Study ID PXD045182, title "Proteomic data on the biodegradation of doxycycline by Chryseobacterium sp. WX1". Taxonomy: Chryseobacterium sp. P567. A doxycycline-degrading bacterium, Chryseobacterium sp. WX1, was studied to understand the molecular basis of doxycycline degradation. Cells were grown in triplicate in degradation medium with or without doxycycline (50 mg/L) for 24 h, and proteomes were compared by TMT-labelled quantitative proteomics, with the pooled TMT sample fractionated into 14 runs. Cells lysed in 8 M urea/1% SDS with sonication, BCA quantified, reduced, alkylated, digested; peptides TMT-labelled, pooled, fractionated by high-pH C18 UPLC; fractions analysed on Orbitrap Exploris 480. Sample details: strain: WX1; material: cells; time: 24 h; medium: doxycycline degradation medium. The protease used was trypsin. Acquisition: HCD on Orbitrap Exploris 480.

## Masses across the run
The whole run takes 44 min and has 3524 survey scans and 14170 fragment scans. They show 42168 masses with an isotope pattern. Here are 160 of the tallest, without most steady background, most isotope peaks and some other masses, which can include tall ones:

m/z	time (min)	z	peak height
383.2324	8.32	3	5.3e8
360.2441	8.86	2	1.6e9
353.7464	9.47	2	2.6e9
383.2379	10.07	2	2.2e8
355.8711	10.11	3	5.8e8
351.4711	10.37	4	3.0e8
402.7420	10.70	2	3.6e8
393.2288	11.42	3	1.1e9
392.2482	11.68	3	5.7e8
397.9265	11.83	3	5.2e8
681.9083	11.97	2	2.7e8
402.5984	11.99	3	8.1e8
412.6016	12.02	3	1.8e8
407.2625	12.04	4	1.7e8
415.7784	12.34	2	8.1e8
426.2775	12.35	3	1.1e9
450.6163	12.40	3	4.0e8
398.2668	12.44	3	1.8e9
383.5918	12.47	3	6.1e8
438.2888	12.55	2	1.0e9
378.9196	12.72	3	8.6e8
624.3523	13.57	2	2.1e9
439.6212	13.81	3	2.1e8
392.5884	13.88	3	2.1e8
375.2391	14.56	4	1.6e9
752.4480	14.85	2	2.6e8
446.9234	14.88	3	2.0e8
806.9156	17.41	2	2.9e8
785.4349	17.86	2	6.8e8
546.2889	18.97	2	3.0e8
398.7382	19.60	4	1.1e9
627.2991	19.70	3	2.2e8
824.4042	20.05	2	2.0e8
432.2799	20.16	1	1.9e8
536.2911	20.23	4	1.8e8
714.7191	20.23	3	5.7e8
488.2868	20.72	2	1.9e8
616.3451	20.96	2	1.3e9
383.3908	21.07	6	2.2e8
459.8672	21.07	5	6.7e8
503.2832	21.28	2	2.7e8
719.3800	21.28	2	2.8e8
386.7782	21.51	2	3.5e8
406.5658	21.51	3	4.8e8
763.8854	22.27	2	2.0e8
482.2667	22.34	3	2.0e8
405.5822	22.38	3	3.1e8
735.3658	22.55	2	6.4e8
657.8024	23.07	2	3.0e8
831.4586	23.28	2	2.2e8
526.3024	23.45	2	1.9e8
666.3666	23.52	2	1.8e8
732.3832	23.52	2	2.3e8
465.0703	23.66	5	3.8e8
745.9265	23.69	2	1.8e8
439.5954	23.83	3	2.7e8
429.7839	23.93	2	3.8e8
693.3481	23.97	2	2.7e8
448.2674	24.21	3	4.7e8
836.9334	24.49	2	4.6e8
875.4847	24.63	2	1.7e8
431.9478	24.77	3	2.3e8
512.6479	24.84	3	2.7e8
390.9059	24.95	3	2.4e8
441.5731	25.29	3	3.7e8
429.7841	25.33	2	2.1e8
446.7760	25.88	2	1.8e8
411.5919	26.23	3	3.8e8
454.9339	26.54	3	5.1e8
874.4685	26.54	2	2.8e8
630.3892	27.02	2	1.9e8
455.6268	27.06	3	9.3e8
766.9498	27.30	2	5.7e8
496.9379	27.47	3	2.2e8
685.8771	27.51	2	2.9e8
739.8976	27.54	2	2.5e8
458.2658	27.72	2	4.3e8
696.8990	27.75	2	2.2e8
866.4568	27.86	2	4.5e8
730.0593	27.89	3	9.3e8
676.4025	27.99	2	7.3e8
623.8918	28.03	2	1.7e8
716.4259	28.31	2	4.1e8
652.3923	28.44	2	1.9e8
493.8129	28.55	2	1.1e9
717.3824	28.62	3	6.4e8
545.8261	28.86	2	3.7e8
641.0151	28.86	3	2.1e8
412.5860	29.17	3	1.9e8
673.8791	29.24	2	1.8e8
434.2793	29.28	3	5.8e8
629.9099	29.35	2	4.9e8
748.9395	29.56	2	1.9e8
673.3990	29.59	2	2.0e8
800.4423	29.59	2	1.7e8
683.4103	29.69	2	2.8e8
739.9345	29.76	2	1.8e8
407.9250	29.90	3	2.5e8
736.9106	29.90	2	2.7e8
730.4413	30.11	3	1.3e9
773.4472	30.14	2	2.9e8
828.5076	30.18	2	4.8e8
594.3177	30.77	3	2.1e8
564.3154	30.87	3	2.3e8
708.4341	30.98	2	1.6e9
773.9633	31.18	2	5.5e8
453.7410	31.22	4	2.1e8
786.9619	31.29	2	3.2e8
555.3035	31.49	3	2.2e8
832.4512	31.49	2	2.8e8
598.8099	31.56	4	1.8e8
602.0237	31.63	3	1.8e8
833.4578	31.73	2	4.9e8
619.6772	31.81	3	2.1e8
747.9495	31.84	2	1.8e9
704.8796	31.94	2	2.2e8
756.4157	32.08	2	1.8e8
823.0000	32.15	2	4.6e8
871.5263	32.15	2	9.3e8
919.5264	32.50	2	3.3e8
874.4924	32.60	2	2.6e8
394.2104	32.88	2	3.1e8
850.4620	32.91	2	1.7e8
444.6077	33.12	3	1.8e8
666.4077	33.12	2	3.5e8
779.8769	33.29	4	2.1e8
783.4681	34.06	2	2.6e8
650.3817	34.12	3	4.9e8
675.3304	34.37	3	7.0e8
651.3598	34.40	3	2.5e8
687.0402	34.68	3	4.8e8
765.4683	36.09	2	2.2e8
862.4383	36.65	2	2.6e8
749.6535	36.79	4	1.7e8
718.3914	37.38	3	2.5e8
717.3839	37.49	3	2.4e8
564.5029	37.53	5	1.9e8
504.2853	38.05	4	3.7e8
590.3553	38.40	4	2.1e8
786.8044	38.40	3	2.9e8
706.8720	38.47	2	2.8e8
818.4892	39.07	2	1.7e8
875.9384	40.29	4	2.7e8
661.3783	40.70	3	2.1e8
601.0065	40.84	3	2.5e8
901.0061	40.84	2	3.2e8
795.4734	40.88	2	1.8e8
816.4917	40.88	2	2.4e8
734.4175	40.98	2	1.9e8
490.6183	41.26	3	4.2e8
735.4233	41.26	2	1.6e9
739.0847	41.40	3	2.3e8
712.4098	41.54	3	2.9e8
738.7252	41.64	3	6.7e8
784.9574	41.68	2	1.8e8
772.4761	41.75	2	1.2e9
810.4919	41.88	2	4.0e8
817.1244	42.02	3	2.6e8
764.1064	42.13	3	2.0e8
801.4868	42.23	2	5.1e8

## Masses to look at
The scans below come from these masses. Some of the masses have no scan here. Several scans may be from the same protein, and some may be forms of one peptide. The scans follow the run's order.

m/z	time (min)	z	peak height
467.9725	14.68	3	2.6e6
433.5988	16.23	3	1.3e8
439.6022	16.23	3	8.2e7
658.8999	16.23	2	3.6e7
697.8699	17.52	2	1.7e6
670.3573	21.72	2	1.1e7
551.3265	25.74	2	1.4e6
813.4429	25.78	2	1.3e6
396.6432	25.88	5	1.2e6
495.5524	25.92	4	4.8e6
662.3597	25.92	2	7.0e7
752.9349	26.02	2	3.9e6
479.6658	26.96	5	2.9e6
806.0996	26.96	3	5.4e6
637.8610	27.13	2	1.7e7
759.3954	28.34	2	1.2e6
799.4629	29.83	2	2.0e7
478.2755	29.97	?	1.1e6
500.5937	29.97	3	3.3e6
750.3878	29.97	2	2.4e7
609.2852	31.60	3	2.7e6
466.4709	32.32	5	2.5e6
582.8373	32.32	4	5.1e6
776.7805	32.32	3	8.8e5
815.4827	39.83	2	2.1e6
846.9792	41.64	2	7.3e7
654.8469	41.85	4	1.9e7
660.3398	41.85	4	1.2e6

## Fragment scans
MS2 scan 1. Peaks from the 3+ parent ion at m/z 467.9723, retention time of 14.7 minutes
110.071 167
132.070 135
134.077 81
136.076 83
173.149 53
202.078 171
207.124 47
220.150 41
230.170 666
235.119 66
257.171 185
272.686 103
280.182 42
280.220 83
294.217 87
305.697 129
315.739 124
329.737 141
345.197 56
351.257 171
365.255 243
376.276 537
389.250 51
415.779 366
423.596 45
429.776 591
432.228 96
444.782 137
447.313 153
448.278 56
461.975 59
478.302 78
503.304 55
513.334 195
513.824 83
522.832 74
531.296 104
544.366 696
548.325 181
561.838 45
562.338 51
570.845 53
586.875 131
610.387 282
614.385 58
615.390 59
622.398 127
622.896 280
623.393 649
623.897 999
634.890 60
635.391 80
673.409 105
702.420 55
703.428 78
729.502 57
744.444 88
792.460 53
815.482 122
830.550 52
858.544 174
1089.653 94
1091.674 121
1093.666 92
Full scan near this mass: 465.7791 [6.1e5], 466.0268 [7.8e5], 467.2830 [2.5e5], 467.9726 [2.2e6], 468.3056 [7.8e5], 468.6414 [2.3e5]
Ranking: {"(+229.16)-K(+229.16)VGDPAK(+229.16)": "80%"}
Annotated peaks: 376.28 (y1), 447.31 (y2), 544.37 (y3), 272.69 (y3++), 815.48 (y6), 294.22 (b1++), 858.54 (b4), 429.78 (b4++), 478.30 (b5++), 513.82 (b6++), 830.55 (a4), 230.17 (tag ion)

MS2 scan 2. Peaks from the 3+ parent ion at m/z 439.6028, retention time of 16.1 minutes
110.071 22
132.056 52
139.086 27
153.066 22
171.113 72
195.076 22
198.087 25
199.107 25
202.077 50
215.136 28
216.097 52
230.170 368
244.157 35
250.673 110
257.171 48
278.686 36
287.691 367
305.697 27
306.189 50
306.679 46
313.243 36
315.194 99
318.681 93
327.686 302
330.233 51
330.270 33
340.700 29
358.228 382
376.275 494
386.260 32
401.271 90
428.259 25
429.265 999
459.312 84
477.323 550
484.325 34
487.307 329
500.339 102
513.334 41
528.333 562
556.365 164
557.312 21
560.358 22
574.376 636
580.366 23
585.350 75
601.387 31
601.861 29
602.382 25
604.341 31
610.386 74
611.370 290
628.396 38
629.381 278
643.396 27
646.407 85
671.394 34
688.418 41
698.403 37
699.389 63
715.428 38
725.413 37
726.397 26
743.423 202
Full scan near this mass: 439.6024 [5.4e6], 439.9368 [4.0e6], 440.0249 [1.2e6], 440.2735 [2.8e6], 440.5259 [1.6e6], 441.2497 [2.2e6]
Ranking: {"(+229.16)-QAVTNPTK(+229.16)": "99%"}
Annotated peaks: 376.28 (y1), 477.32 (y2), 574.38 (y3), 287.69 (y3++), 688.42 (y4), 358.23 (b1), 429.27 (b2), 528.33 (b3), 629.38 (b4), 743.42 (b5), 459.31 (y2-H2O), 556.37 (y3-H2O), 278.69 (y3-H2O++), 671.39 (y4-NH3), 611.37 (b4-H2O), 725.41 (b5-H2O), 726.40 (b5-NH3), 330.23 (a1), 401.27 (a2), 500.34 (a3), 601.39 (a4), 715.43 (a5), 171.11 (int AV), 198.09 (int TN-H2O), 199.11 (int PT), 216.10 (int TN), 230.17 (tag ion)

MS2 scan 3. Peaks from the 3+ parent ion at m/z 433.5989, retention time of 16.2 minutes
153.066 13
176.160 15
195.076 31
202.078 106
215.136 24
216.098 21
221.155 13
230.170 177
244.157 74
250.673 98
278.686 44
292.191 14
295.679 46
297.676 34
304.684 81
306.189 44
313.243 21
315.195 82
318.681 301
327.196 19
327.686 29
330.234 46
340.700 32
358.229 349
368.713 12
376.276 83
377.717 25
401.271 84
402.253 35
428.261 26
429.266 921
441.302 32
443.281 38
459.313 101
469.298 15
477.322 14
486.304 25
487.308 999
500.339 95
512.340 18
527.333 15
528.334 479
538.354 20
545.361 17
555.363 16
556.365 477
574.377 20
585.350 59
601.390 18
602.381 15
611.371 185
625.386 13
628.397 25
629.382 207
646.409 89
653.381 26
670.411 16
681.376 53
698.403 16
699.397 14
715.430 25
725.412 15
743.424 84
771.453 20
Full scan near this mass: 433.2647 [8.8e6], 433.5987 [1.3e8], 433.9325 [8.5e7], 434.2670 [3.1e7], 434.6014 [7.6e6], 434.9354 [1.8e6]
Compared with scan 2, this peptide measures about 18.01 Da lighter. Shared peaks include that scan's b1, b2, b3, b4, b5 and y1. Moved by the same mass, divided by the ion's charge: that scan's y2 to 459.31, y3 to 556.37, y3++ to 278.69, y4 to 670.41.
Ranking: {"(+229.16)-QAVTNPT(-18.01)K(+229.16)": "90%"}
Annotated peaks: 376.28 (y1), 459.31 (y2), 556.37 (y3), 278.69 (y3++), 670.41 (y4), 771.45 (y5), 358.23 (b1), 429.27 (b2), 528.33 (b3), 629.38 (b4), 743.42 (b5), 441.30 (y2-H2O), 221.16 (y2-H2O++), 538.35 (y3-H2O), 653.38 (y4-NH3), 327.20 (y4-NH3++), 377.72 (y5-NH3++), 611.37 (b4-H2O), 725.41 (b5-H2O), 330.23 (a1), 401.27 (a2), 500.34 (a3), 601.39 (a4), 715.43 (a5), 216.10 (int TN), 230.17 (tag ion)

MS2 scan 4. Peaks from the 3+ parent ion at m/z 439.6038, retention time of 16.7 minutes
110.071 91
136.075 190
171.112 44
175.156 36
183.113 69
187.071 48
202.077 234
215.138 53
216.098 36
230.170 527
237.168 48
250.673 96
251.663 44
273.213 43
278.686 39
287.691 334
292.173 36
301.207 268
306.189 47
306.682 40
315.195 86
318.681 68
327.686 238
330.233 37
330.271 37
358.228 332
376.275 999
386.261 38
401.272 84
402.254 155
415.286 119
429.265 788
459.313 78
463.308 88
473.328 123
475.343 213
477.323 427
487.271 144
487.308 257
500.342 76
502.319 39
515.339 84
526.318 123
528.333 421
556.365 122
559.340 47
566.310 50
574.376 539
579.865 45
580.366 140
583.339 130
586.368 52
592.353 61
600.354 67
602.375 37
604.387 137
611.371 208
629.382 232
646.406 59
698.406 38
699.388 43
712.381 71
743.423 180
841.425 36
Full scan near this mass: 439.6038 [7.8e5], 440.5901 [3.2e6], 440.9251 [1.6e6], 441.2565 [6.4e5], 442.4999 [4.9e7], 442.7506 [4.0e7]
Same precursor as scan 2. The peaks in common include scan 2's b2, b3, b4, b5, y1, y2, y3 and y3++.
Ranking: {"(+229.16)-QAVTNPTK(+229.16)": "99%"}
Annotated peaks: 376.28 (y1), 477.32 (y2), 574.38 (y3), 287.69 (y3++), 358.23 (b1), 429.27 (b2), 528.33 (b3), 629.38 (b4), 743.42 (b5), 459.31 (y2-H2O), 556.37 (y3-H2O), 278.69 (y3-H2O++), 611.37 (b4-H2O), 330.23 (a1), 401.27 (a2), 500.34 (a3), 171.11 (int AV), 216.10 (int TN), 230.17 (tag ion)

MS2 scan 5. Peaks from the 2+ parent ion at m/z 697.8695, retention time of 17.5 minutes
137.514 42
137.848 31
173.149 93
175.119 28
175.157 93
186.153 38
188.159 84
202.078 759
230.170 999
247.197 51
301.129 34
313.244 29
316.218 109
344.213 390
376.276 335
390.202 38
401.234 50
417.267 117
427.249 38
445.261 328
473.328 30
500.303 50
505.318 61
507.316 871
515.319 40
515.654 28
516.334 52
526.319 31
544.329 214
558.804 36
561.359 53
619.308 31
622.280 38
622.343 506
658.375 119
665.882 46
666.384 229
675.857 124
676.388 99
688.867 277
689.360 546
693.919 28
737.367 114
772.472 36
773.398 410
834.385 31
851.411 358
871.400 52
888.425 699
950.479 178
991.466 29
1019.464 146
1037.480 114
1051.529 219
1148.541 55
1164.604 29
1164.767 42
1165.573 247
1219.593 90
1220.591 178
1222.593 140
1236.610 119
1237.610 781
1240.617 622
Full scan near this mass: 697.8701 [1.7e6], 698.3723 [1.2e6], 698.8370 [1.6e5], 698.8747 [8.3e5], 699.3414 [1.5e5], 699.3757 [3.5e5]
Ranking: {"(+229.16)-NTVNDDMK(+229.16)": "99%"}
Annotated peaks: 376.28 (y1), 507.32 (y2), 622.34 (y3), 737.37 (y4), 851.41 (y5), 950.48 (y6), 1051.53 (y7), 344.21 (b1), 445.26 (b2), 544.33 (b3), 658.38 (b4), 773.40 (b5), 888.43 (b6), 1019.46 (b7), 834.39 (y5-NH3), 427.25 (b2-H2O), 526.32 (b3-H2O), 871.40 (b6-NH3), 316.22 (a1), 417.27 (a2), 516.33 (a3), 991.47 (a7), 688.87 (precursor-H2O++), 689.36 (precursor-NH3++), 230.17 (tag ion)

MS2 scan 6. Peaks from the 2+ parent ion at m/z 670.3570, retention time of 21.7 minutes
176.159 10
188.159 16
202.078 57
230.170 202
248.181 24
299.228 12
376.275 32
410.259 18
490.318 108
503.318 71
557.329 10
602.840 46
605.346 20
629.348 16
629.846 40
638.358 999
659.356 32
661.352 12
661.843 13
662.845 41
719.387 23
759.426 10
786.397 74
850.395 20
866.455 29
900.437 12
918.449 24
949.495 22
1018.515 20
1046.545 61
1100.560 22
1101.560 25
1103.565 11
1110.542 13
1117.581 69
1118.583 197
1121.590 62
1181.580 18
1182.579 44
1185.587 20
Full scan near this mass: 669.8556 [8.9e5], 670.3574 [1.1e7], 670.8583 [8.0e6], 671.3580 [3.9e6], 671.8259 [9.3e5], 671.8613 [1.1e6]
Ranking: {"(+229.16)-PM(+15.99)FNDNK(+229.16)": "85%"}
Annotated peaks: 376.28 (y1), 490.32 (y2), 605.35 (y3), 719.39 (y4), 866.46 (y5), 850.40 (b5), 949.50 (y6-CH4SO), 410.26 (b2-CH4SO), 557.33 (b3-CH4SO), 786.40 (b5-CH4SO), 900.44 (b6-CH4SO), 299.23 (a1), 638.36 (precursor-CH4SO++), 661.35 (precursor-H2O++), 661.84 (precursor-NH3++), 230.17 (tag ion)

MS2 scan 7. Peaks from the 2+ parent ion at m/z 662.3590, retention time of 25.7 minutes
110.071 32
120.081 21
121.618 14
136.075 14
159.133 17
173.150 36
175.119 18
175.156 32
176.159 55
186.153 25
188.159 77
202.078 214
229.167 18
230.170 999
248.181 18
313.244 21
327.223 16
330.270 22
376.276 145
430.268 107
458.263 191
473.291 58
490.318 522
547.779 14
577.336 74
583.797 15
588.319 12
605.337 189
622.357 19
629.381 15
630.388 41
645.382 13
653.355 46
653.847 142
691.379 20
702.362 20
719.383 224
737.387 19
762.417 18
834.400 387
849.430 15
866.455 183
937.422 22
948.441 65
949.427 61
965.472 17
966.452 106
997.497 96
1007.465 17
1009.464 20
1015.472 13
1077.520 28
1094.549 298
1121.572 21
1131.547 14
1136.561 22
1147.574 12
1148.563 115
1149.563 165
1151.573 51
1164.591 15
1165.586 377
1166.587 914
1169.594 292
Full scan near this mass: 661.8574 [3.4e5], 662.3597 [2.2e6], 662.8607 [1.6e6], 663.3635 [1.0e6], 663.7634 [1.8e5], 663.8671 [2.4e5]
Against scan 6, this peptide measures about 16.00 Da lighter. Recurring here: that scan's y1, y2 and y5. Shifted by that mass: that scan's b5 to 834.40.
Ranking: {"(+229.16)-PMFNDNK(+229.16)": "99%"}
Annotated peaks: 376.28 (y1), 490.32 (y2), 866.46 (y5), 997.50 (y6), 327.22 (b1), 458.26 (b2), 605.34 (b3), 834.40 (b5), 948.44 (b6), 473.29 (y2-NH3), 588.32 (y3-NH3), 849.43 (y5-NH3), 430.27 (a2), 577.34 (a3), 653.36 (precursor-H2O++), 653.85 (precursor-NH3++), 120.08 (imm F), 230.17 (tag ion)

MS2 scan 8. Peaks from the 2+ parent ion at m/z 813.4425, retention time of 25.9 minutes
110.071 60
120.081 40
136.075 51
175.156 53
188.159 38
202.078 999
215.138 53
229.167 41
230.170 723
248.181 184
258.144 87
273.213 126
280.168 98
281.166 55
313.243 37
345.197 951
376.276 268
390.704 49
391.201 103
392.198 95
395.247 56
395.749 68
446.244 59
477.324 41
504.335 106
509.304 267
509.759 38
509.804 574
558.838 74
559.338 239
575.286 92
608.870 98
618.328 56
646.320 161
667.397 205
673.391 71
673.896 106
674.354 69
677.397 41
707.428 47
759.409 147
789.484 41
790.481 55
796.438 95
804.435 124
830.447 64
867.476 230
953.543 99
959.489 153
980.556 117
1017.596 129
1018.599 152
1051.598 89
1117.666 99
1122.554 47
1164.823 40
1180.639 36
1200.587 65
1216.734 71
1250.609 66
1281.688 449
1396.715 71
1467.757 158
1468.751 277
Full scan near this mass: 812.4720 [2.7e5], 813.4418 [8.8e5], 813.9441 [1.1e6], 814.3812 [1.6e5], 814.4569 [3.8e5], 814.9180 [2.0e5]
Ranking: {"(+229.16)-N(+0.98)TEAIAEYQK(+229.16)": "80%", "(+229.16)-N(+0.98)TEALAEYQK(+229.16)": "15%"}
Annotated peaks (first sequence): 376.28 (y1), 504.34 (y2), 667.40 (y3), 796.44 (y4), 867.48 (y5), 980.56 (y6), 1051.60 (y7), 1180.64 (y8), 1281.69 (y9), 345.20 (b1), 446.24 (b2), 575.29 (b3), 646.32 (b4), 759.41 (b5), 830.45 (b6), 959.49 (b7), 1122.55 (b8), 1250.61 (b9), 618.33 (a4), 804.44 (precursor-H2O++), 136.08 (imm Y), 230.17 (tag ion)

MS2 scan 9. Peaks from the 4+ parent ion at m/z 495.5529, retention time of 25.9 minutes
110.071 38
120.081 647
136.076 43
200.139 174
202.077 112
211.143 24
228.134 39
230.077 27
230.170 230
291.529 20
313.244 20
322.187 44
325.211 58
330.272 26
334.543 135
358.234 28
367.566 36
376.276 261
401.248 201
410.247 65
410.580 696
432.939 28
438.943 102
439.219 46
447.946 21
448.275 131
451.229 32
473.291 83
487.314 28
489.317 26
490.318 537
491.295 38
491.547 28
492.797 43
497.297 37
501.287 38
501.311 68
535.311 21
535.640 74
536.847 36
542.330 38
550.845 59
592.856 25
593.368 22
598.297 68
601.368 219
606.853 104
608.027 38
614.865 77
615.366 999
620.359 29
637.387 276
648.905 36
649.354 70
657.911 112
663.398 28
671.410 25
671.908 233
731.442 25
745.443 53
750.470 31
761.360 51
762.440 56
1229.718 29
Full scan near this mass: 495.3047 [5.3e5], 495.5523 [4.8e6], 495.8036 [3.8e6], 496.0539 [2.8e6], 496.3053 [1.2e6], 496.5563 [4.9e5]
Ranking: {"(+229.16)-RK(+229.16)EEVEIFNK(+229.16)": "99%"}
Annotated peaks: 376.28 (y1), 490.32 (y2), 637.39 (y3), 750.47 (y4), 291.53 (b3+++), 501.31 (b4++), 334.54 (b4+++), 550.85 (b5++), 367.57 (b5+++), 1229.72 (b6), 615.37 (b6++), 410.58 (b6+++), 671.91 (b7++), 448.28 (b7+++), 745.44 (b8++), 497.30 (b8+++), 535.31 (b9+++), 473.29 (y2-NH3), 620.36 (y3-NH3), 492.80 (b4-NH3++), 542.33 (b5-NH3++), 606.85 (b6-NH3++), 663.40 (b7-NH3++), 491.30 (precursor-NH3++++), 120.08 (imm F), 230.17 (tag ion), 491.55 (precursor-NH3++++ isotope)

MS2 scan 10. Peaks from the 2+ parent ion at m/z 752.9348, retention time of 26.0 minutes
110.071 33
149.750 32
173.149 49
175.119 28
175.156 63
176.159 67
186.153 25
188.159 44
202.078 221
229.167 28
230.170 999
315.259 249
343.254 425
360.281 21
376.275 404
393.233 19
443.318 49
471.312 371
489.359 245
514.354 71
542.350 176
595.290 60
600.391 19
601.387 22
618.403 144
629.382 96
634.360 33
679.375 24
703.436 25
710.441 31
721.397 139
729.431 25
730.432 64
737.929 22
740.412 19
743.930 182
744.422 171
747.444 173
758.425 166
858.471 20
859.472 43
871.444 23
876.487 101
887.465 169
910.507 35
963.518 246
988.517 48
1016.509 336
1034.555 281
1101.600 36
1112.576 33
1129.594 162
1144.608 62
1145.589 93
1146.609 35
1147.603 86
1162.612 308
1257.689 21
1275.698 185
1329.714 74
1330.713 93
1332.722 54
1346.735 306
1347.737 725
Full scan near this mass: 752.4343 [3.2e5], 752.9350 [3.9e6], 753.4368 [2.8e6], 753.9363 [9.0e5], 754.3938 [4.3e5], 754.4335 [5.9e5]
Ranking: {"(+229.16)-LQASEEELK(+229.16)": "99%"}
Annotated peaks: 376.28 (y1), 489.36 (y2), 618.40 (y3), 747.44 (y4), 876.49 (y5), 963.52 (y6), 1034.56 (y7), 1162.61 (y8), 343.25 (b1), 471.31 (b2), 542.35 (b3), 629.38 (b4), 758.43 (b5), 887.47 (b6), 1016.51 (b7), 1129.59 (b8), 600.39 (y3-H2O), 729.43 (y4-H2O), 858.47 (y5-H2O), 1144.61 (y8-H2O), 1145.59 (y8-NH3), 740.41 (b5-H2O), 1112.58 (b8-NH3), 315.26 (a1), 443.32 (a2), 514.35 (a3), 601.39 (a4), 730.43 (a5), 859.47 (a6), 988.52 (a7), 1101.60 (a8), 743.93 (precursor-H2O++), 744.42 (precursor-NH3++), 230.17 (tag ion)

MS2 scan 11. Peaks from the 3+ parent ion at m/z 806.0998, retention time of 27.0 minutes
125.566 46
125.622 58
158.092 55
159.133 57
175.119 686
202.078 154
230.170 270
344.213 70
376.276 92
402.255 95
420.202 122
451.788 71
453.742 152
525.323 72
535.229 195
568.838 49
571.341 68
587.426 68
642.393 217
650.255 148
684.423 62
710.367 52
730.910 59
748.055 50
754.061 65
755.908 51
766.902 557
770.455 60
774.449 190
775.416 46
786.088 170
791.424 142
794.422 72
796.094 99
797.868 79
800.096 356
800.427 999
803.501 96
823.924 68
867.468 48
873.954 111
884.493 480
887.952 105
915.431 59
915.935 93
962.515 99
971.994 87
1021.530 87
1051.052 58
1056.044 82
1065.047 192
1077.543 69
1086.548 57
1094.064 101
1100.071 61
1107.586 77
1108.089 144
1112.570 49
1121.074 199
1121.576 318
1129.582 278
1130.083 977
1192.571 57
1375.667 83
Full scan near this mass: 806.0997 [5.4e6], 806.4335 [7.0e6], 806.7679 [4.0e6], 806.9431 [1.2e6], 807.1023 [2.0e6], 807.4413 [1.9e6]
Ranking: {"(+229.16)-K(+229.16)SEVFSTASDNQPAVSIR + a sodium ion in place of a proton (+21.982 Da) (site open)": "90%"}
Annotated peaks: 175.12 (y1), 642.39 (y6), 770.46 (y7), 884.49 (y8), 915.43 (y17++), 587.43 (b1), 803.50 (b3), 402.26 (b3++), 451.79 (b4++), 525.32 (b5++), 568.84 (b6++), 766.90 (b10++), 823.92 (b11++), 887.95 (b12++), 971.99 (b14++), 1021.53 (b15++), 1065.05 (b16++), 158.09 (y1-NH3), 867.47 (y8-NH3), 1056.04 (b16-H2O++), 800.10 (precursor-H2O+++), 800.43 (precursor-NH3+++), 230.17 (tag ion), 915.94 (y17++ isotope)

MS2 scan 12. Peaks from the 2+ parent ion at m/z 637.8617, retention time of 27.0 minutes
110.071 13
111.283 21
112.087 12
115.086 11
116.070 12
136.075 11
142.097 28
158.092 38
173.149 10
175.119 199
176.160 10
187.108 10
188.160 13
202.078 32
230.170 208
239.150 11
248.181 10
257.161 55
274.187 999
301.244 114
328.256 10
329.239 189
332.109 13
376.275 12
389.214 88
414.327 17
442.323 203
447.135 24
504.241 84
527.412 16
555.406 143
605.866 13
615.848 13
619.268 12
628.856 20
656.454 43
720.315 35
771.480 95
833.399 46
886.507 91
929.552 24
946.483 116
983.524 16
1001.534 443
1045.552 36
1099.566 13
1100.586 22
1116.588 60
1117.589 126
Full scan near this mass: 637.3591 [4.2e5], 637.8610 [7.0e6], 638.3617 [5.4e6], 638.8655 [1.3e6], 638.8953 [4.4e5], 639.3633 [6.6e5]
Ranking: {"(+229.16)-VLITDDDVR": "99%"}
Annotated peaks: 175.12 (y1), 274.19 (y2), 389.21 (y3), 504.24 (y4), 619.27 (y5), 720.32 (y6), 833.40 (y7), 946.48 (y8), 329.24 (b1), 442.32 (b2), 555.41 (b3), 656.45 (b4), 771.48 (b5), 886.51 (b6), 1001.53 (b7), 158.09 (y1-NH3), 257.16 (y2-NH3), 983.52 (b7-H2O), 301.24 (a1), 414.33 (a2), 527.41 (a3), 628.86 (precursor-H2O++), 332.11 (int TDD), 447.14 (int TDDD), 112.09 (imm R-NH3), 230.17 (tag ion)

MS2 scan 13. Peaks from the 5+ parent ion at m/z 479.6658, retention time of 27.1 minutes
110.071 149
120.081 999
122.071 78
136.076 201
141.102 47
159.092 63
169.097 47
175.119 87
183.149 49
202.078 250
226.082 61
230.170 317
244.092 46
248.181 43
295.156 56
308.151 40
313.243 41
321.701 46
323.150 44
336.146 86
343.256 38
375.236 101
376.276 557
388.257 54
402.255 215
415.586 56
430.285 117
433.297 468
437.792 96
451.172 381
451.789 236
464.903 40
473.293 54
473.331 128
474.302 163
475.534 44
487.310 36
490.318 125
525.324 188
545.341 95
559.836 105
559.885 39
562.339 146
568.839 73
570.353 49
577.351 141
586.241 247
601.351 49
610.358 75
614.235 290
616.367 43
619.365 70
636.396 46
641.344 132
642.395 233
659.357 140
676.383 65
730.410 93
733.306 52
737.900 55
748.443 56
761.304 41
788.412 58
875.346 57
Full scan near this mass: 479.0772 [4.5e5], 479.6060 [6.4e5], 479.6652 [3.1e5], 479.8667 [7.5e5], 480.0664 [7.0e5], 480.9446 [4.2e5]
Relative to scan 11, the neutral mass is about 21.98 Da lighter. Shared peaks include scan 11's b3++, b4++, b5++, b6++, y1 and y6.
Ranking: {"(+229.16)-K(+229.16)SEVFSTASDNQPAVSIR": "99%"}
Annotated peaks: 175.12 (y1), 375.24 (y3), 474.30 (y4), 545.34 (y5), 642.40 (y6), 321.70 (y6++), 402.26 (b3++), 451.79 (b4++), 525.32 (b5++), 568.84 (b6++), 619.37 (b7++), 559.84 (b6-H2O++), 610.36 (b7-H2O++), 120.08 (imm F), 230.17 (tag ion)

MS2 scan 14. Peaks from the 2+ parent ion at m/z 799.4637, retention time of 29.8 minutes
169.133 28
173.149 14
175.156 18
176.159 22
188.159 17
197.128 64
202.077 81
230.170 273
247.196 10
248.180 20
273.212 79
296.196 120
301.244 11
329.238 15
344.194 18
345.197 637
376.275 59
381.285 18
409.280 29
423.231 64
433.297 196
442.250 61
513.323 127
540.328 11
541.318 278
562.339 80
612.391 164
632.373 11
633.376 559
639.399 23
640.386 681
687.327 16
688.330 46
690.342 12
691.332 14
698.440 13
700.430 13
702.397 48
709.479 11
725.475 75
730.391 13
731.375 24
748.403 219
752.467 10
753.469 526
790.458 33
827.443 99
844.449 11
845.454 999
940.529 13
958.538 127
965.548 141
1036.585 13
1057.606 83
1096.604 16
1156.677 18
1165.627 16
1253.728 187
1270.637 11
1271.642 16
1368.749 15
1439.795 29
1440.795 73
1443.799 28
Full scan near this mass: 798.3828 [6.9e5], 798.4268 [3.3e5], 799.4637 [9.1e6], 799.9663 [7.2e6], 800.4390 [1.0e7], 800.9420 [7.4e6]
Ranking: {"(+229.16)-DPVVIPN(+0.98)AEGK(+229.16)": "99%"}
Annotated peaks: 376.28 (y1), 433.30 (y2), 562.34 (y3), 633.38 (y4), 748.40 (y5), 845.45 (y6), 423.23 (y6++), 958.54 (y7), 1057.61 (y8), 1156.68 (y9), 1253.73 (y10), 345.20 (b1), 442.25 (b2), 541.32 (b3), 640.39 (b4), 753.47 (b5), 965.55 (b7), 1036.59 (b8), 1165.63 (b9), 730.39 (y5-H2O), 731.38 (y5-NH3), 827.44 (y6-H2O), 940.53 (y7-H2O), 513.32 (a3), 612.39 (a4), 725.48 (a5), 790.46 (precursor-H2O++), 169.13 (int PV-CO), 197.13 (int PV), 296.20 (int PVV), 409.28 (int PVVI), 230.17 (tag ion)

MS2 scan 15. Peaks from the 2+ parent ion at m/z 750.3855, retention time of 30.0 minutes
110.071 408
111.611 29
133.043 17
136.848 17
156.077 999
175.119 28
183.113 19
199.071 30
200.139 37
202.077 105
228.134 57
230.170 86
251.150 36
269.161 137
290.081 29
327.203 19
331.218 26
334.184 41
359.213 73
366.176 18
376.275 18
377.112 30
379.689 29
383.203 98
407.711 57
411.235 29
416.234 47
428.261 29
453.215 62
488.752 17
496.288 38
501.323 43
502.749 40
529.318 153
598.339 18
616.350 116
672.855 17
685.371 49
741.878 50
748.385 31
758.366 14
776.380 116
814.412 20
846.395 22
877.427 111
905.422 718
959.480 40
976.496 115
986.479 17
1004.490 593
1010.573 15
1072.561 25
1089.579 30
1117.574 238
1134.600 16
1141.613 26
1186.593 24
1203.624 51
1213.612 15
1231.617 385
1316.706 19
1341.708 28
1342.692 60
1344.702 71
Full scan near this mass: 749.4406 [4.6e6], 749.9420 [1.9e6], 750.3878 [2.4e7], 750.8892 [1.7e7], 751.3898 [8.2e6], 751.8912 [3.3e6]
Ranking: {"(+229.16)-EGISC(+57.02)EVINIH": "90%"}
Annotated peaks: 156.08 (y1), 269.16 (y2), 383.20 (y3), 496.29 (y4), 359.21 (b1), 416.23 (b2), 529.32 (b3), 616.35 (b4), 776.38 (b5), 905.42 (b6), 1004.49 (b7), 1117.57 (b8), 1231.62 (b9), 1344.70 (b10), 251.15 (y2-H2O), 366.18 (y3-NH3), 598.34 (b4-H2O), 758.37 (b5-H2O), 986.48 (b7-H2O), 1213.61 (b9-H2O), 331.22 (a1), 501.32 (a3), 748.39 (a5), 877.43 (a6), 976.50 (a7), 1089.58 (a8), 1203.62 (a9), 1316.71 (a10), 741.88 (precursor-NH3++), 200.14 (int IN-CO), 228.13 (int IN), 290.08 (int C(+57.02)E), 327.20 (int VIN), 377.11 (int SC(+57.02)E), 110.07 (imm H), 133.04 (imm C(cam)), 230.17 (tag ion)

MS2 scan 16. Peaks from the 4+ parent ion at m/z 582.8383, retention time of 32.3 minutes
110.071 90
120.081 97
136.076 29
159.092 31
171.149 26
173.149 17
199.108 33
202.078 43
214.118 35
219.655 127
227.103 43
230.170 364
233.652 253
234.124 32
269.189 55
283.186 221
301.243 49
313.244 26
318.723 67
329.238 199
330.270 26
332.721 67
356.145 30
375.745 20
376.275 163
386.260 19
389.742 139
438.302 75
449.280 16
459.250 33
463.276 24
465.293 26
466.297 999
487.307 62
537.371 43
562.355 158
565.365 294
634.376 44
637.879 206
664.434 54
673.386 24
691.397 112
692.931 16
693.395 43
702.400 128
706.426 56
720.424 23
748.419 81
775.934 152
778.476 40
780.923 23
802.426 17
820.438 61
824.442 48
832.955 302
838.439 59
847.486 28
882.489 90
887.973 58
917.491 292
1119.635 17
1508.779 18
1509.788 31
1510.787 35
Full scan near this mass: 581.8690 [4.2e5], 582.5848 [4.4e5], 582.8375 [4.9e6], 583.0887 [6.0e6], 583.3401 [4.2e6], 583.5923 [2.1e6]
Ranking: {"(+229.16)-VHVVNFEK(+229.16)PEEWK(+229.16)": "99%"}
Annotated peaks: 376.28 (y1), 562.36 (y2), 691.40 (y3), 820.44 (y4), 917.49 (y5), 459.25 (y5++), 637.88 (y6++), 702.40 (y7++), 775.93 (y8++), 832.96 (y9++), 882.49 (y10++), 329.24 (b1), 466.30 (b2), 233.65 (b2++), 565.37 (b3), 283.19 (b3++), 664.43 (b4), 332.72 (b4++), 778.48 (b5), 389.74 (b5++), 463.28 (b6++), 706.43 (b8++), 673.39 (y3-H2O), 802.43 (y4-H2O), 693.40 (y7-H2O++), 824.44 (y9-NH3++), 301.24 (a1), 438.30 (a2), 537.37 (a3), 199.11 (int PE-CO), 214.12 (int VN), 227.10 (int PE), 356.15 (int PEE), 487.31 (int EK(+229.16)), 634.38 (int FEK(+229.16)), 748.42 (int NFEK(+229.16)), 110.07 (imm H), 120.08 (imm F), 159.09 (imm W), 230.17 (tag ion)

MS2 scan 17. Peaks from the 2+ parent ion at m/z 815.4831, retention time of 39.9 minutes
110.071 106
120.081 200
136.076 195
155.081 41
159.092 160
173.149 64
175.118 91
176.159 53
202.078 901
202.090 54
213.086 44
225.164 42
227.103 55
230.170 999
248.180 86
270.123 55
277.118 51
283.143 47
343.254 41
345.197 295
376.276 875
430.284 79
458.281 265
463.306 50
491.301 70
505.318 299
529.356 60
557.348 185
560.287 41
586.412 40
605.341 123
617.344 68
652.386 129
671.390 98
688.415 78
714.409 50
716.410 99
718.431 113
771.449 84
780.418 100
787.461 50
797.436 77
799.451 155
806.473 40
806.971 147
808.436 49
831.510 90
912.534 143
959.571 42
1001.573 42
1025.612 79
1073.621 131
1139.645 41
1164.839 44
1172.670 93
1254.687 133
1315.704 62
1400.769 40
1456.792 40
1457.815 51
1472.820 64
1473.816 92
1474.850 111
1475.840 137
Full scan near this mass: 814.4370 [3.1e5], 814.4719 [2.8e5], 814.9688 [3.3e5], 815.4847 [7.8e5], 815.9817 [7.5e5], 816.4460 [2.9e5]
Ranking: {"(+229.16)-DLVNQLLNDK(+229.16)": "99%"}
Annotated peaks: 376.28 (y1), 491.30 (y2), 605.34 (y3), 718.43 (y4), 831.51 (y5), 959.57 (y6), 1073.62 (y7), 1172.67 (y8), 345.20 (b1), 458.28 (b2), 557.35 (b3), 671.39 (b4), 799.45 (b5), 912.53 (b6), 1025.61 (b7), 1139.65 (b8), 1254.69 (b9), 430.28 (a2), 529.36 (a3), 771.45 (a5), 806.47 (precursor-H2O++), 806.97 (precursor-NH3++), 230.17 (tag ion)

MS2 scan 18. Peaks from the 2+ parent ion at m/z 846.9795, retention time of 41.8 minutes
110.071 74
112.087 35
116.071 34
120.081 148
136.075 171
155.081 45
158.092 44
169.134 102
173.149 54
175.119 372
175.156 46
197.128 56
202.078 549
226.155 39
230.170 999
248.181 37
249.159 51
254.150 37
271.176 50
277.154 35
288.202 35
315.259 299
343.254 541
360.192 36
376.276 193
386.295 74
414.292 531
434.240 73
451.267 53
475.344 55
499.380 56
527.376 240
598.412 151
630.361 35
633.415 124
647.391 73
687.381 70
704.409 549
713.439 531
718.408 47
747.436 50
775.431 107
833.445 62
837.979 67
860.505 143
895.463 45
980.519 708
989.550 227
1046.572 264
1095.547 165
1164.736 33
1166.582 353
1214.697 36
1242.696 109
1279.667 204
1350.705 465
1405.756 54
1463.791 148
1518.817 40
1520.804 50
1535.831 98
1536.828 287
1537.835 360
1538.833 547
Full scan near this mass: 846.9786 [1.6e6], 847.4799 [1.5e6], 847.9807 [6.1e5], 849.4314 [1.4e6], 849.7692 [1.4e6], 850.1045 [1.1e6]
Ranking: {"(+229.16)-IAIADFEGPVYLR": "50%", "(+229.16)-LAIADFEGPVYLR": "50%"}
Annotated peaks (first sequence): 175.12 (y1), 288.20 (y2), 451.27 (y3), 647.39 (y5), 704.41 (y6), 833.45 (y7), 980.52 (y8), 1095.55 (y9), 1166.58 (y10), 1279.67 (y11), 1350.71 (y12), 343.25 (b1), 414.29 (b2), 527.38 (b3), 598.41 (b4), 713.44 (b5), 860.51 (b6), 989.55 (b7), 1046.57 (b8), 1242.70 (b10), 1405.76 (b11), 158.09 (y1-NH3), 271.18 (y2-NH3), 434.24 (y3-NH3), 630.36 (y5-NH3), 687.38 (y6-NH3), 315.26 (a1), 386.30 (a2), 499.38 (a3), 1214.70 (a10), 837.98 (precursor-H2O++), 155.08 (int GP), 169.13 (int PV-CO), 197.13 (int PV), 249.16 (int YL-CO), 254.15 (int GPV), 277.15 (int YL), 360.19 (int PVY), 112.09 (imm R-NH3), 120.08 (imm F), 136.08 (imm Y), 230.17 (tag ion)

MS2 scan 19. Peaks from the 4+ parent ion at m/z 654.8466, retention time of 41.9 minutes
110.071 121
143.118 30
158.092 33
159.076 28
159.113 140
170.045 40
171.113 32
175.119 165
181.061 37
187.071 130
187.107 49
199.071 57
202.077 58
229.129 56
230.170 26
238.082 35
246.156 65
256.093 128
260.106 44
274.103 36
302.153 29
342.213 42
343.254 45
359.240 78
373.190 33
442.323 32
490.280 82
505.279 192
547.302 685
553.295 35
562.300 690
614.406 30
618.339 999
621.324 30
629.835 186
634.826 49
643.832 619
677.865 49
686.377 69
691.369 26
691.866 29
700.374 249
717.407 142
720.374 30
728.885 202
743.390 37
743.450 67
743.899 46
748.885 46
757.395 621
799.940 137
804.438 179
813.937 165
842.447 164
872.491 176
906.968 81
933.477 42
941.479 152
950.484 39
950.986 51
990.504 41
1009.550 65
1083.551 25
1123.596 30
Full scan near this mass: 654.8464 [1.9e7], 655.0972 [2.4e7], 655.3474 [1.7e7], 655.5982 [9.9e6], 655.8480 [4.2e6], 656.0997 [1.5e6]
Ranking: {"(+229.16)-IVTAEEHNYIGGLGESVAGMLAR": "65%", "(+229.16)-IVTAEEHNYLGGLGESVAGMLAR": "35%"}
Annotated peaks (first sequence): 175.12 (y1), 246.16 (y2), 359.24 (y3), 490.28 (y4), 547.30 (y5), 618.34 (y6), 717.41 (y7), 804.44 (y8), 933.48 (y9), 990.50 (y10), 343.25 (b1), 442.32 (b2), 614.41 (b4), 743.45 (b5), 872.49 (b6), 1009.55 (b7), 505.28 (b7++), 1123.60 (b8), 562.30 (b8++), 643.83 (b9++), 700.37 (b10++), 728.89 (b11++), 757.40 (b12++), 813.94 (b13++), 842.45 (b14++), 906.97 (b15++), 950.48 (b16++), 158.09 (y1-NH3), 229.13 (y2-NH3), 342.21 (y3-NH3), 553.30 (b8-H2O++), 634.83 (b9-H2O++), 691.37 (b10-H2O++), 691.87 (b10-NH3++), 720.37 (b11-NH3++), 748.89 (b12-NH3++), 941.48 (b16-H2O++), 143.12 (int IG-CO), 159.08 (int GE-CO), 159.11 (int SV-CO), 171.11 (int IG), 187.07 (int GE), 187.11 (int SV), 256.09 (int GES-H2O), 260.11 (int AGM), 274.10 (int GES), 302.15 (int GML), 373.19 (int AGML), 110.07 (imm H), 230.17 (tag ion), 950.99 (b16++ isotope)

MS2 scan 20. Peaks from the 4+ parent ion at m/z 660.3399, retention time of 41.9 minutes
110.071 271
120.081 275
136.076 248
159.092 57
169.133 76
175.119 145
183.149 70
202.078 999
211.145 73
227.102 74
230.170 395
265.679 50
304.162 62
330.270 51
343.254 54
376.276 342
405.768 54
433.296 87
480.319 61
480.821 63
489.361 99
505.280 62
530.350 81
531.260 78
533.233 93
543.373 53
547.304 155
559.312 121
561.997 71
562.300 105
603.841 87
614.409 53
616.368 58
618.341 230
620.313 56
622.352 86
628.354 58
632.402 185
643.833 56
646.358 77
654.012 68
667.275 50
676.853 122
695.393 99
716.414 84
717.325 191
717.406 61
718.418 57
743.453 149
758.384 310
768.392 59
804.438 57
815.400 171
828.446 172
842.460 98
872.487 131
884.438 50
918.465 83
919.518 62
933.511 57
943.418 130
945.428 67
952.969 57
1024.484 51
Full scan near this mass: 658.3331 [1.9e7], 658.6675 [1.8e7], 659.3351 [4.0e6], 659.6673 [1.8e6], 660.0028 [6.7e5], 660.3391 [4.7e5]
Ranking: {"(+229.16)-IVTAEEHNYLGGLGESVAGMLAR with a sodium ion in place of a proton (+21.982 Da) (unlocalised)": "65%", "(+229.16)-IVTAEEHNYIGGLGESVAGMLAR with a sodium ion in place of a proton (+21.982 Da) (unlocalised)": "25%"}
Annotated peaks (first sequence): 175.12 (y1), 547.30 (y5), 618.34 (y6), 717.41 (y7), 804.44 (y8), 620.31 (y13++), 676.85 (y14++), 758.38 (y15++), 815.40 (y16++), 343.25 (b1), 543.37 (b3), 614.41 (b4), 743.45 (b5), 872.49 (b6), 505.28 (b7++), 562.30 (b8++), 643.83 (b9++), 842.46 (b14++), 952.97 (b16-NH3++), 110.07 (imm H), 136.08 (imm Y), 230.17 (tag ion)

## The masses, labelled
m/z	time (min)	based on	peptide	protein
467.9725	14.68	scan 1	(+229.16)-K(+229.16)VGDPAK(+229.16) (uncertain)	dnaK, if the peptide is right
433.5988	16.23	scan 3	(+229.16)-QAVTNPT(-18.01)K(+229.16)	dnaK
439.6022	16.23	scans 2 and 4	(+229.16)-QAVTNPTK(+229.16)	dnaK
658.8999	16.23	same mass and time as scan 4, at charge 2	(+229.16)-QAVTNPTK(+229.16)	dnaK
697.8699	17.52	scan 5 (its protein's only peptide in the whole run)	(+229.16)-NTVNDDMK(+229.16)	Porin (A0A411DRG2) (rests on one peptide)
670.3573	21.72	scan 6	(+229.16)-PM(+15.99)FNDNK(+229.16)	dnaK
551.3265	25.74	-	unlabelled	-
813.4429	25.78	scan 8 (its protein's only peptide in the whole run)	(+229.16)-N(+0.98)TEAIAEYQK(+229.16) (I or L uncertain)	M13 family peptidase (A0A411DQR6) (rests on one peptide)
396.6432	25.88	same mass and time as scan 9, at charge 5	(+229.16)-RK(+229.16)EEVEIFNK(+229.16)	dnaK
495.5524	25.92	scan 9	(+229.16)-RK(+229.16)EEVEIFNK(+229.16)	dnaK
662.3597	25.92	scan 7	(+229.16)-PMFNDNK(+229.16)	dnaK
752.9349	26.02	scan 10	(+229.16)-LQASEEELK(+229.16)	histidine kinase (A0AAD1DUP2)
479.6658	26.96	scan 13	(+229.16)-K(+229.16)SEVFSTASDNQPAVSIR	dnaK
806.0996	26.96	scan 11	(+229.16)-K(+229.16)SEVFSTASDNQPAVSIR, carrying a sodium ion in place of a proton (+21.982 Da) at an undetermined site	dnaK
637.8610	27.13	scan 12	(+229.16)-VLITDDDVR	histidine kinase (A0AAD1DUP2)
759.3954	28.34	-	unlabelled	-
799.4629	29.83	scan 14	(+229.16)-DPVVIPN(+0.98)AEGK(+229.16)	dnaK
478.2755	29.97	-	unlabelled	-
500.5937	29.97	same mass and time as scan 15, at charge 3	(+229.16)-EGISC(+57.02)EVINIH	Transketolase family protein (A0A1Z3W8H8)
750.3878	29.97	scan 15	(+229.16)-EGISC(+57.02)EVINIH	Transketolase family protein (A0A1Z3W8H8)
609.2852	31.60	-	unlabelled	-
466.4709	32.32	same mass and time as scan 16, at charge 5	(+229.16)-VHVVNFEK(+229.16)PEEWK(+229.16)	Semialdehyde dehydrogenase (A0A411DMZ3)
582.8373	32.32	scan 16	(+229.16)-VHVVNFEK(+229.16)PEEWK(+229.16)	Semialdehyde dehydrogenase (A0A411DMZ3)
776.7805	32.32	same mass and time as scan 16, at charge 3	(+229.16)-VHVVNFEK(+229.16)PEEWK(+229.16)	Semialdehyde dehydrogenase (A0A411DMZ3)
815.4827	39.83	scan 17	(+229.16)-DLVNQLLNDK(+229.16)	Semialdehyde dehydrogenase (A0A411DMZ3)
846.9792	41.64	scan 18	(+229.16)-IAIADFEGPVYLR (I or L uncertain)	Transketolase family protein (A0A1Z3W8H8)
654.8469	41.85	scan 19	(+229.16)-IVTAEEHNYIGGLGESVAGMLAR (I or L uncertain)	Transketolase family protein (A0A1Z3W8H8)
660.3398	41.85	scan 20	(+229.16)-IVTAEEHNYLGGLGESVAGMLAR with a sodium ion in place of a proton (+21.982 Da); the site is not settled (I or L uncertain)	Transketolase family protein (A0A1Z3W8H8)

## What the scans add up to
- Scans 2, 3, 4, 6, 7, 9, 11, 13 and 14: 5 peptides of Chaperone protein DnaK (dnaK, A0A411DJJ7, Chryseobacterium indologenes). These scans cover residues 23-33, 57-64, 416-433, 440-446 and 523-532 of its 632 residues. Scan 1 may belong here too.
- Scans 10 and 12: 2 peptides of histidine kinase (EG352_05675, A0AAD1DUP2, Chryseobacterium indologenes). These scans cover residues 470-478 and 1083-1091 of its 1202 residues.
- Scans 15, 18, 19 and 20: 4 peptides of Transketolase family protein (EG352_19980, A0A1Z3W8H8, Chryseobacterium indologenes). These scans cover residues 154-166, 218-228 and 248-270 of its 314 residues.
- Scans 16 and 17: 2 peptides of Semialdehyde dehydrogenase (EU348_11340, A0A411DMZ3, Chryseobacterium indologenes). These scans cover residues 15-24 and 46-58 of its 218 residues.